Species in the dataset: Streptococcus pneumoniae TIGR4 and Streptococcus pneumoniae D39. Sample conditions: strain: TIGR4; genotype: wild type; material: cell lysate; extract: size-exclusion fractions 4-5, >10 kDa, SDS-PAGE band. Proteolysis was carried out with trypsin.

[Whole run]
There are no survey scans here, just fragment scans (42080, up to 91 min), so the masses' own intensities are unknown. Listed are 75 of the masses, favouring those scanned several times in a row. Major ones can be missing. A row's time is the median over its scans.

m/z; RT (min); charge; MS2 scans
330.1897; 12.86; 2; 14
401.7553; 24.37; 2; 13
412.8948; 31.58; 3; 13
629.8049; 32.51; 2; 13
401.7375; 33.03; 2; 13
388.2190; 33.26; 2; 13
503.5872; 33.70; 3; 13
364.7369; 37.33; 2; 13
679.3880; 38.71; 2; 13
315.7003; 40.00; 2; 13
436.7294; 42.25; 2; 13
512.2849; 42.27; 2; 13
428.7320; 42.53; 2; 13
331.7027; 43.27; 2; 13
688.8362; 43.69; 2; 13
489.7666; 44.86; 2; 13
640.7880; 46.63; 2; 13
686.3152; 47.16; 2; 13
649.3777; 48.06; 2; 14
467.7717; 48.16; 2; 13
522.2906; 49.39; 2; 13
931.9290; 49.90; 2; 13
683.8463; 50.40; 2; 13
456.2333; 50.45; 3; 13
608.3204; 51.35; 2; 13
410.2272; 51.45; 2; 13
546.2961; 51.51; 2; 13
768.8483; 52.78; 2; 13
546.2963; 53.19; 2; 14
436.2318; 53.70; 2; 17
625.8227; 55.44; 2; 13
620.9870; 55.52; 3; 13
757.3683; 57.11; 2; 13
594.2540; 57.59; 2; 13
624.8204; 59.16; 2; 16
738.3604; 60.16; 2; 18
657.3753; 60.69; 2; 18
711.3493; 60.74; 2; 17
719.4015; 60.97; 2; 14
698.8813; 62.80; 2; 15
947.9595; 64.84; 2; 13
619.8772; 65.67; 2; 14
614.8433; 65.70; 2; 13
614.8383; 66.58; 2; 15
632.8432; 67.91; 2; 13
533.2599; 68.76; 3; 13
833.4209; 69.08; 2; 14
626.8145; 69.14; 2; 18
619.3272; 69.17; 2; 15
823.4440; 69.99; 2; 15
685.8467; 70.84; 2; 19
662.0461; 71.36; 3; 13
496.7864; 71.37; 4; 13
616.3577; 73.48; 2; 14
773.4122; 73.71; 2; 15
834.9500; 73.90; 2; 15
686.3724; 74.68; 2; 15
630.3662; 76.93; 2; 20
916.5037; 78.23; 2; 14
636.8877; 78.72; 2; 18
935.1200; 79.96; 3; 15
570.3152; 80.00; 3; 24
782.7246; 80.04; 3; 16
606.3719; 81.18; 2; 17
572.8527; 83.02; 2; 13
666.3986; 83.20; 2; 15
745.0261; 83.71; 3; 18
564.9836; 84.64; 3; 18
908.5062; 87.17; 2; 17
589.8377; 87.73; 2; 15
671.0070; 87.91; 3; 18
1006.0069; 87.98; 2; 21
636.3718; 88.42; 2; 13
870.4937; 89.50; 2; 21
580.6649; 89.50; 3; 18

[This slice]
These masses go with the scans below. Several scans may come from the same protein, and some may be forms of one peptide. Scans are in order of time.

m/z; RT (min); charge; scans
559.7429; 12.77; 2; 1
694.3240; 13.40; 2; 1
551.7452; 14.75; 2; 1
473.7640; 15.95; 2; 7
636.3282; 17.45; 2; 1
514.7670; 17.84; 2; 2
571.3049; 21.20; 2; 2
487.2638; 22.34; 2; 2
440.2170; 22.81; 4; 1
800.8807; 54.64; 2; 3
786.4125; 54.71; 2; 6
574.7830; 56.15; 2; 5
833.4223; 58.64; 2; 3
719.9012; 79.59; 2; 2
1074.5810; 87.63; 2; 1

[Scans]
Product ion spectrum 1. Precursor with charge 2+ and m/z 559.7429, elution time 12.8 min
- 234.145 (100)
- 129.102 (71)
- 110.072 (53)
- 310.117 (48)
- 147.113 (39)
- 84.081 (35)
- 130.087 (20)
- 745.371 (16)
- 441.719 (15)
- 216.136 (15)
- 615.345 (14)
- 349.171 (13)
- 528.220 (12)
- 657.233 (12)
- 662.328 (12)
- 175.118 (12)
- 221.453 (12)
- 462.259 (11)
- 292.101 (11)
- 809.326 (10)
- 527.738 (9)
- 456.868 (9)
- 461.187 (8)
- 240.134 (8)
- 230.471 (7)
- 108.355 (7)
Leading candidate: DGHM[Oxidation]AEIDSK
P(correct): 0.99
Protein: P-type Ca(2+) transporter (SP_1551, A0A0H2UQU8)
Annotated peaks: 84.081 = K-NH3 immonium | 110.072 = H immonium | 129.102 = y1-H2O | 130.087 = y1-NH3 | 147.113 = y1 | 216.136 = y2-H2O | 234.145 = y2 | 292.101 = b3-H2O | 310.117 = b3 | 349.171 = y3 | 462.259 = y4 | 657.233 = b6 | 662.328 = y6 | 745.371 = y7-CH4SO

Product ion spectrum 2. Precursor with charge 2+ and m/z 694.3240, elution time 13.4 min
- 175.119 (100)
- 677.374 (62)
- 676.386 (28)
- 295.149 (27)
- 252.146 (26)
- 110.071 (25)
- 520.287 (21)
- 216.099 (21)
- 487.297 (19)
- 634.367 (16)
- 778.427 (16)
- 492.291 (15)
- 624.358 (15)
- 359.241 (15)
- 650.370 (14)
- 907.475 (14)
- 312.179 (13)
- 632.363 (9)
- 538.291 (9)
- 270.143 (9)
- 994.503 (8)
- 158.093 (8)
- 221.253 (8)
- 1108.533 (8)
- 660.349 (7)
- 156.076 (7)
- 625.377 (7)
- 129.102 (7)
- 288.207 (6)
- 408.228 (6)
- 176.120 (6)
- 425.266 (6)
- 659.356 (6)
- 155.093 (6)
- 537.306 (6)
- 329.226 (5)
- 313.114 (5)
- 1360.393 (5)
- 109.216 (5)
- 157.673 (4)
Leading candidate: TNNSEM[Oxidation]AHQALR
P(correct): 0.99
Protein: P-type Ca(2+) transporter (SP_1551, A0A0H2UQU8)
Annotated peaks: 110.071 = H immonium | 158.093 = y1-NH3 | 175.119 = y1 | 176.120 = y1 isotope | 216.099 = b2 | 288.207 = y2 | 313.114 = b3-NH3 | 359.241 = y3 | 487.297 = y4 | 624.358 = y5 | 907.475 = y8-CH4SO | 994.503 = y9-CH4SO

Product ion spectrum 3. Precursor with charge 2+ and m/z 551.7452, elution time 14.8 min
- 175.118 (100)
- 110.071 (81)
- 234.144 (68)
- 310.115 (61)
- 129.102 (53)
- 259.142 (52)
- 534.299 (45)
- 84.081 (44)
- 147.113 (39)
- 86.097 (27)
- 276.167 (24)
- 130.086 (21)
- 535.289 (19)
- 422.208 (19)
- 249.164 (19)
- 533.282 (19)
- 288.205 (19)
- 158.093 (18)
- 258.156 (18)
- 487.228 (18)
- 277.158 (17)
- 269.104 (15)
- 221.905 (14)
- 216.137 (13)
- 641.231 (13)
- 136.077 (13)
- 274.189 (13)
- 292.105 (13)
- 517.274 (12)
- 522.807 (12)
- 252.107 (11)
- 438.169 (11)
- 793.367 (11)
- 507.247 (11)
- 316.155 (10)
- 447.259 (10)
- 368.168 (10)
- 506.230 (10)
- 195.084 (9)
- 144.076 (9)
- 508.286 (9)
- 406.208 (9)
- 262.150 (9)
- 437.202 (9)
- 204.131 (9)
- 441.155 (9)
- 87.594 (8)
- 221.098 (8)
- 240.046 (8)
Compared with scan 1, this peptide measures about 16.00 Da lighter. Recurring here: scan 1's b3, y1 and y2. Shifted by that mass: scan 1's b6 to 641.231.
Leading candidate: DGHMAEIDSK
P(correct): 0.99
Protein: P-type Ca(2+) transporter (SP_1551, A0A0H2UQU8)
Annotated peaks: 84.081 = K-NH3 immonium | 86.097 = L/I immonium | 110.071 = H immonium | 129.102 = y1-H2O | 130.086 = y1-NH3 | 147.113 = y1 | 216.137 = y2-H2O | 234.144 = y2 | 292.105 = b3-H2O | 310.115 = b3 | 441.155 = b4 | 641.231 = b6 | 793.367 = y7

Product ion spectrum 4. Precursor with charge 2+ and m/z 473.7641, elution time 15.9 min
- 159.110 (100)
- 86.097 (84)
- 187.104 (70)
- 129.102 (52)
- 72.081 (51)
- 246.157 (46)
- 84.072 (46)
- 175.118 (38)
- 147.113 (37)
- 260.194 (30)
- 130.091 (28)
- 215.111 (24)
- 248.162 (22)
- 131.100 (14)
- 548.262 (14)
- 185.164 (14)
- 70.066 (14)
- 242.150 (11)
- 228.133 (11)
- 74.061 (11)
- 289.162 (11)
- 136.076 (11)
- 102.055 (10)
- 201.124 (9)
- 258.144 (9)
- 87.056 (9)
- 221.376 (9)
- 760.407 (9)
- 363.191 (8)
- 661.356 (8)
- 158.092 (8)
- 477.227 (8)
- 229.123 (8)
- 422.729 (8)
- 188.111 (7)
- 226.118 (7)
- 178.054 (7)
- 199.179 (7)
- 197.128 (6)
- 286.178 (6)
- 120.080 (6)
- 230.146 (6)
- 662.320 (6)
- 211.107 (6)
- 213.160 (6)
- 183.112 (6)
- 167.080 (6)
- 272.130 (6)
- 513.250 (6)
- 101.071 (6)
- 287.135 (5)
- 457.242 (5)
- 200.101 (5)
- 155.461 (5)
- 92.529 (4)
Leading candidate: SVVLANDTK
P(correct): 0.99
Protein: P-type Ca(2+) transporter (SP_1551, A0A0H2UQU8)
Annotated peaks: 72.081 = V immonium | 74.061 = T immonium | 86.097 = L/I immonium | 87.056 = N immonium | 129.102 = y1-H2O | 147.113 = y1 | 159.110 = a2 | 230.146 = y2-H2O | 248.162 = y2 | 286.178 = b3 | 363.191 = y3 | 477.227 = y4 | 548.262 = y5 | 661.356 = y6 | 760.407 = y7

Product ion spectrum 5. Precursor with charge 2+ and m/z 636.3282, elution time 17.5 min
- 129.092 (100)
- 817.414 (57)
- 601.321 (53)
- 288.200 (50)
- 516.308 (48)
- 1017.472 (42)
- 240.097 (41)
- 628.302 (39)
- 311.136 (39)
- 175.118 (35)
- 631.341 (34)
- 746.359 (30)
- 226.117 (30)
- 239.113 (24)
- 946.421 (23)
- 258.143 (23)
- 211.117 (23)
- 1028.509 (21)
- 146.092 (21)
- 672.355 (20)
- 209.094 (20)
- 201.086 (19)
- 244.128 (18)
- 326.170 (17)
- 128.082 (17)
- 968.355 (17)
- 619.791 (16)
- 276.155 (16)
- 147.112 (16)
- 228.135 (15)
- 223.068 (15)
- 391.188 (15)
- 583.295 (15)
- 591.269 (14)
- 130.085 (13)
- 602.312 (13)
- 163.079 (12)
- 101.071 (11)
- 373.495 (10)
Leading candidate: DKAGDIAPIDEK
P(correct): 0.99
Protein: P-type Ca(2+) transporter (SP_1551, A0A0H2UQU8)
Annotated peaks: 130.085 = y1-NH3 | 147.112 = y1 | 226.117 = b2-H2O | 244.128 = b2 | 258.143 = y2-H2O | 276.155 = y2 | 326.170 = int(PID) | 391.188 = y3 | 601.321 = y5 | 672.355 = y6 | 1028.509 = y10

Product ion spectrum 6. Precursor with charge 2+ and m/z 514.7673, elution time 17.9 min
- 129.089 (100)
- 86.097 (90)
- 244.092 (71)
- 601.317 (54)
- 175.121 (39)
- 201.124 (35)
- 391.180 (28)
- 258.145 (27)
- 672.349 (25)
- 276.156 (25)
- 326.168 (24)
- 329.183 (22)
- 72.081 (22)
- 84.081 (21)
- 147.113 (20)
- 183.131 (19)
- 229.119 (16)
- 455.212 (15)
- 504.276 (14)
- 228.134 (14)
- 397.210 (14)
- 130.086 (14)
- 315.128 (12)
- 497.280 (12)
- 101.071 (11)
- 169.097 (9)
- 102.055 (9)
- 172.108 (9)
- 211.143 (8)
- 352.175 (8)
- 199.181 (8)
Compared with scan 5, the neutral mass is about 243.12 Da lighter. Shared peaks include scan 5's y1, y2, y3, y5 and y6.
Leading candidate: AGDIAPIDEK
P(correct): 0.99
Protein: P-type Ca(2+) transporter (SP_1551, A0A0H2UQU8)
Annotated peaks: 84.081 = K-NH3 immonium | 86.097 = L/I immonium | 101.071 = a2 | 102.055 = E immonium | 130.086 = y1-NH3 | 147.113 = y1 | 169.097 = int(AP) | 201.124 = int(DI-CO) | 211.143 = int(PI) | 229.119 = int(DI) | 244.092 = b3 | 258.145 = y2-H2O | 276.156 = y2 | 326.168 = int(PID) | 391.180 = y3 | 397.210 = int(DIAP) | 455.212 = int(PIDE) | 504.276 = y4 | 601.317 = y5 | 672.349 = y6

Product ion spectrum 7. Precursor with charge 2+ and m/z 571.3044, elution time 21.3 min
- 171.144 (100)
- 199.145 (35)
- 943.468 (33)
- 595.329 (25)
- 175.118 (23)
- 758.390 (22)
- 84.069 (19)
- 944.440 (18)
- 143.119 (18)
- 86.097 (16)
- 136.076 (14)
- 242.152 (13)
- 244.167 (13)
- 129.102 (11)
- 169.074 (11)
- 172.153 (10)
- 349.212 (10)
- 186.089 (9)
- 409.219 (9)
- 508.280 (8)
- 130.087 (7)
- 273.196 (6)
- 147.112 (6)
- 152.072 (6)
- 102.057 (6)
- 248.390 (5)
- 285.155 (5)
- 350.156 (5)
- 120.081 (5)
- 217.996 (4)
Leading candidate: VVGQYSVYAR
P(correct): 0.99
Protein: P-type Ca(2+) transporter (SP_1551, A0A0H2UQU8)
Annotated peaks: 136.076 = Y immonium | 175.118 = y1 | 199.145 = b2 | 285.155 = int(VGQ) | 409.219 = y3 | 508.280 = y4 | 595.329 = y5 | 758.390 = y6 | 943.468 = y8

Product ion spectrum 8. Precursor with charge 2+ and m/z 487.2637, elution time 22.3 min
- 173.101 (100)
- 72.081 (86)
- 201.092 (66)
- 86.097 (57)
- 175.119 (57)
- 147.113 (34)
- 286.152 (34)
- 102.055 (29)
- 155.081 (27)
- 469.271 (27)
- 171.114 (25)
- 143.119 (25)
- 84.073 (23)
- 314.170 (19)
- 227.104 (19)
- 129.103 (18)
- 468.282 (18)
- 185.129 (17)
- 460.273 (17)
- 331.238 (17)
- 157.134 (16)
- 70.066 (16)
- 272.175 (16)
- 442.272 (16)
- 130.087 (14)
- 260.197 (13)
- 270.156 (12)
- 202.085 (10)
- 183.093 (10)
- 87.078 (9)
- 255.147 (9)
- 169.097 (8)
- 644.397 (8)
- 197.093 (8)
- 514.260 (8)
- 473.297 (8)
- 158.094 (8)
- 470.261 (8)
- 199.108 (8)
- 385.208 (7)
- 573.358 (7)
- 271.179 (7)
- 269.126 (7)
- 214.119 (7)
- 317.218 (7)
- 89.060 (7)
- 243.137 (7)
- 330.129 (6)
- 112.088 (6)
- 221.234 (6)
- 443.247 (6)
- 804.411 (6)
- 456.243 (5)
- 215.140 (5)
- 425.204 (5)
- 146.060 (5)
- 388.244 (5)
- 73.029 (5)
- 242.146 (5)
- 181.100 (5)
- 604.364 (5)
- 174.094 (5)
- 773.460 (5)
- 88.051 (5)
Leading candidate: AEEAIEALK
P(correct): 0.99
Protein: P-type Ca(2+) transporter (SP_1551, A0A0H2UQU8)
Annotated peaks: 86.097 = L/I immonium | 102.055 = E immonium | 129.103 = y1-H2O | 130.087 = y1-NH3 | 147.113 = y1 | 260.197 = y2 | 330.129 = b3 | 331.238 = y3 | 442.272 = y4-H2O | 443.247 = y4-NH3 | 460.273 = y4 | 514.260 = b5 | 573.358 = y5 | 644.397 = y6

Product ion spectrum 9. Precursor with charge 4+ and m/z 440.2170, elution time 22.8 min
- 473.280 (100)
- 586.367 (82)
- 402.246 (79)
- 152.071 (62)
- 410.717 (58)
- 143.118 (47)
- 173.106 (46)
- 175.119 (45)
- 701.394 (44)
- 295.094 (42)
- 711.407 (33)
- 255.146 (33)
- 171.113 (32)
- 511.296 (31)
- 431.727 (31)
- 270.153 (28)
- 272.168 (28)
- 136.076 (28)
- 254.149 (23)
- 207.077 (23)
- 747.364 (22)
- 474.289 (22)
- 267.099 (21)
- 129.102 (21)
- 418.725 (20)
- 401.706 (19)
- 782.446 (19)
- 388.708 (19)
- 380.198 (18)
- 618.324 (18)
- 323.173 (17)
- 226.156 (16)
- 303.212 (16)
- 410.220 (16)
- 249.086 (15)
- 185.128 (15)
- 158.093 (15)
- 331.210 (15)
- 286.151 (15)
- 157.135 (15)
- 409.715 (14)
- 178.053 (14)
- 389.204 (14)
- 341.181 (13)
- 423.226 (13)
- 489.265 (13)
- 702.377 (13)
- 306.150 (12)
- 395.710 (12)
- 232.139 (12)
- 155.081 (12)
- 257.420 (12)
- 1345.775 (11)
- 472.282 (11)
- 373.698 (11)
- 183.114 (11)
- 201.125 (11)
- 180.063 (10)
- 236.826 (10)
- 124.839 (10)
Leading candidate: LAEFGHNELEEGEKR
P(correct): 0.90
Protein: P-type Ca(2+) transporter (SP_1551, A0A0H2UQU8)
Annotated peaks: 157.135 = a2 | 158.093 = y1-NH3 | 175.119 = y1 | 185.128 = b2 | 303.212 = y2 | 618.324 = y5 | 747.364 = y6

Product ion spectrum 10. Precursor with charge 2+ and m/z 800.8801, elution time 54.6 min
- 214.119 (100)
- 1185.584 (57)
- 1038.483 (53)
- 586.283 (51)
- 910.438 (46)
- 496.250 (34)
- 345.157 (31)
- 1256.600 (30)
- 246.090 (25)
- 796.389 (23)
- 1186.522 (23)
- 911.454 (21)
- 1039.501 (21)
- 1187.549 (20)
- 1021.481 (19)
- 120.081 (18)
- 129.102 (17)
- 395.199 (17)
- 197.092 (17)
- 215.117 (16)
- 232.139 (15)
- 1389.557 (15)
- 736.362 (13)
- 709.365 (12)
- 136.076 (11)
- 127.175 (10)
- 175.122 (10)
Leading candidate: VNMAFQNSNVTYGR
P(correct): 0.99
Protein: P-type Ca(2+) transporter (SP_1551, A0A0H2UQU8)
Annotated peaks: 120.081 = F immonium | 136.076 = Y immonium | 175.122 = y1 | 197.092 = b2-NH3 | 214.119 = b2 | 215.117 = y2-NH3 | 232.139 = y2 | 246.090 = int(NM) | 345.157 = b3 | 395.199 = y3 | 496.250 = y4 | 709.365 = y6 | 796.389 = y7 | 910.438 = y8 | 1021.481 = y9-NH3 | 1038.483 = y9 | 1185.584 = y10 | 1256.600 = y11

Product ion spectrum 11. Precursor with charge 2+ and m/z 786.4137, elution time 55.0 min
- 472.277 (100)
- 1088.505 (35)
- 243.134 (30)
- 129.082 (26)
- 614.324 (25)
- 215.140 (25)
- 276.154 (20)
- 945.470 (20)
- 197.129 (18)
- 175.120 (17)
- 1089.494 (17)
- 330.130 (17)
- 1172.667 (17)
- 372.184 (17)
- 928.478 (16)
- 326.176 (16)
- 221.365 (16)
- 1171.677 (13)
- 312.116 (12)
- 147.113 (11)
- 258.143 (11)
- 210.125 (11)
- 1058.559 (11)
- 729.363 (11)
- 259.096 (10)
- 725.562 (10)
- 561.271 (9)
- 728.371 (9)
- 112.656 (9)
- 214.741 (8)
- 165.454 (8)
Leading candidate: IEEAALTGESVPVEK
P(correct): 0.90
Protein: P-type Ca(2+) transporter (SP_1551, A0A0H2UQU8)
Annotated peaks: 147.113 = y1 | 197.129 = int(VP) | 215.140 = a2 | 243.134 = b2 | 258.143 = y2-H2O | 276.154 = y2 | 312.116 = int(EEA-H2O) | 330.130 = int(EEA) | 472.277 = y4 | 728.371 = b7 | 928.478 = y9-NH3 | 1058.559 = y10

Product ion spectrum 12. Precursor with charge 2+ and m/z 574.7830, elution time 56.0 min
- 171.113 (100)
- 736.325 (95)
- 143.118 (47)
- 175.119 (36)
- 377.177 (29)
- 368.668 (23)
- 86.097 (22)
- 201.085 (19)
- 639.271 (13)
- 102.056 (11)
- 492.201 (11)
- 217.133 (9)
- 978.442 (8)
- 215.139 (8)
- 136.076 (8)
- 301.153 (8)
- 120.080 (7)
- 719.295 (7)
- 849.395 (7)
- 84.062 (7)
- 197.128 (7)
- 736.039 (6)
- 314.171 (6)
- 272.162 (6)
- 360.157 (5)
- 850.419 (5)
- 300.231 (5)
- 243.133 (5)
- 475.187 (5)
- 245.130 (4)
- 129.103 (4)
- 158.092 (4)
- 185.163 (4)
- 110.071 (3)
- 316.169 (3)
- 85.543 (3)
Leading candidate: VAELPFDSDR
P(correct): 0.99
Protein: P-type Ca(2+) transporter (SP_1551, A0A0H2UQU8)
Annotated peaks: 86.097 = L/I immonium | 102.056 = E immonium | 120.080 = F immonium | 143.118 = a2 | 158.092 = y1-NH3 | 171.113 = b2 | 175.119 = y1 | 201.085 = int(AE) | 215.139 = int(EL-CO) | 217.133 = int(PF-CO) | 243.133 = int(EL) | 245.130 = int(PF) | 272.162 = a3 | 314.171 = int(AEL) | 360.157 = y3-NH3 | 368.668 = y6^2 | 377.177 = y3 | 475.187 = y4-NH3 | 492.201 = y4 | 639.271 = y5 | 719.295 = y6-NH3 | 736.325 = y6 | 849.395 = y7 | 978.442 = y8

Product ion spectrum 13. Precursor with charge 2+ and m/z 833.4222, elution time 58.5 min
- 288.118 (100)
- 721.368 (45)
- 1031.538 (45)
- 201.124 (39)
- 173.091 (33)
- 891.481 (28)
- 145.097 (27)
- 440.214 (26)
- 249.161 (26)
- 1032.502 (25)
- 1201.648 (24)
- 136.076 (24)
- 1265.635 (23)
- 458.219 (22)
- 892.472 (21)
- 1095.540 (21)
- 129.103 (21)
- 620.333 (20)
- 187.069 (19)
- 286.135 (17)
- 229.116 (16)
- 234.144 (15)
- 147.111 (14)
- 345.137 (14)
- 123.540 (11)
Leading candidate: TADIGIGM[Oxidation]GITGTEVSK
P(correct): 0.99
Protein: P-type Ca(2+) transporter (SP_1551, A0A0H2UQU8)
Annotated peaks: 129.103 = y1-H2O | 145.097 = a2 | 147.111 = y1 | 173.091 = b2 | 187.069 = int(AD) | 201.124 = int(DI-CO) | 229.116 = int(DI) | 234.144 = y2 | 288.118 = b3 | 440.214 = b5-H2O | 458.219 = b5 | 620.333 = y6 | 721.368 = y7 | 891.481 = y9 | 1031.538 = y11-CH4SO | 1095.540 = y11 | 1265.635 = y13

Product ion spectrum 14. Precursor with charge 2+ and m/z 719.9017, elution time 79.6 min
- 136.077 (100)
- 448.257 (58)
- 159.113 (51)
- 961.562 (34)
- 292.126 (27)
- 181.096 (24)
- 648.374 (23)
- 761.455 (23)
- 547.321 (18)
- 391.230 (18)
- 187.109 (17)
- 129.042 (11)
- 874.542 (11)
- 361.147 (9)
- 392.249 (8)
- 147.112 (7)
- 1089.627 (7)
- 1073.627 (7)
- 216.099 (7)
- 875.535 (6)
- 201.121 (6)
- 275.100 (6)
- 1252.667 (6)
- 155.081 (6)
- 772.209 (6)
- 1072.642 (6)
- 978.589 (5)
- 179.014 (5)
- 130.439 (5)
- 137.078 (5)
Leading candidate: SVYQSILTVGPFK
P(correct): 0.99
Protein: P-type Ca(2+) transporter (SP_1551, A0A0H2UQU8)
Annotated peaks: 136.077 = Y immonium | 147.112 = y1 | 155.081 = int(GP) | 159.113 = a2 | 187.109 = b2 | 201.121 = int(SI) | 216.099 = int(QS) | 292.126 = int(YQ) | 391.230 = y3 | 448.257 = y4 | 547.321 = y5 | 648.374 = y6 | 761.455 = y7 | 874.542 = y8 | 961.562 = y9 | 1089.627 = y10

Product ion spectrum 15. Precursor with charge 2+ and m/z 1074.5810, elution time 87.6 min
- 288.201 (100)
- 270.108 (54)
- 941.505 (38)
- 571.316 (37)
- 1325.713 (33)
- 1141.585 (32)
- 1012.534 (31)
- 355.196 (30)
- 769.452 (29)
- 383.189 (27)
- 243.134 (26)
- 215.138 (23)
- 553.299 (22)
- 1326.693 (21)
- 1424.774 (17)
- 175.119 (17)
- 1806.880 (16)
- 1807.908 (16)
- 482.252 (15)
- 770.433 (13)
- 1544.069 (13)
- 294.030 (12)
Leading candidate: ELVPGDIVALEAGDVVPADLR
P(correct): 0.99
Protein: P-type Ca(2+) transporter (SP_1551, A0A0H2UQU8)
Annotated peaks: 175.119 = y1 | 215.138 = a2 | 243.134 = b2 | 270.108 = int(PGD) | 288.201 = y2 | 553.299 = y5-H2O | 571.316 = y5 | 769.452 = y7 | 941.505 = y9 | 1012.534 = y10 | 1141.585 = y11 | 1325.713 = y13 | 1424.774 = y14

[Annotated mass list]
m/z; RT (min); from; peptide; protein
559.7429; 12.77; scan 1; DGHM[Oxidation]AEIDSK; P-type Ca(2+) transporter (A0A0H2UQU8)
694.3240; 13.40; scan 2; TNNSEM[Oxidation]AHQALR; P-type Ca(2+) transporter (A0A0H2UQU8)
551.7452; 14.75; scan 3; DGHMAEIDSK; P-type Ca(2+) transporter (A0A0H2UQU8)
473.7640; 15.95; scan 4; SVVLANDTK; P-type Ca(2+) transporter (A0A0H2UQU8)
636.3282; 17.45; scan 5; DKAGDIAPIDEK; P-type Ca(2+) transporter (A0A0H2UQU8)
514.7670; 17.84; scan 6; AGDIAPIDEK; P-type Ca(2+) transporter (A0A0H2UQU8)
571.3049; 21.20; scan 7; VVGQYSVYAR; P-type Ca(2+) transporter (A0A0H2UQU8)
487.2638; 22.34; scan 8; AEEAIEALK; P-type Ca(2+) transporter (A0A0H2UQU8)
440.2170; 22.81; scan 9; LAEFGHNELEEGEKR; P-type Ca(2+) transporter (A0A0H2UQU8)
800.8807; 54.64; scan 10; VNMAFQNSNVTYGR; P-type Ca(2+) transporter (A0A0H2UQU8)
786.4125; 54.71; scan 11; IEEAALTGESVPVEK; P-type Ca(2+) transporter (A0A0H2UQU8)
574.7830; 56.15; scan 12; VAELPFDSDR; P-type Ca(2+) transporter (A0A0H2UQU8)
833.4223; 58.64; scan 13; TADIGIGM[Oxidation]GITGTEVSK; P-type Ca(2+) transporter (A0A0H2UQU8)
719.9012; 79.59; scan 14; SVYQSILTVGPFK; P-type Ca(2+) transporter (A0A0H2UQU8)
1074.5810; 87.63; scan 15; ELVPGDIVALEAGDVVPADLR; P-type Ca(2+) transporter (A0A0H2UQU8)

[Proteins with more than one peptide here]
- Scans 1, 2, 3, 4, 5, 6, 7, 8, 9, 10, 11, 12, 13, 14 and 15: 14 peptides of P-type Ca(2+) transporter (SP_1551, A0A0H2UQU8). These scans cover residues 54-68, 126-134, 146-176, 185-199, 215-228, 391-399, 436-445, 478-489, 496-507, 609-618, 653-669 and 833-845 of its 914 residues.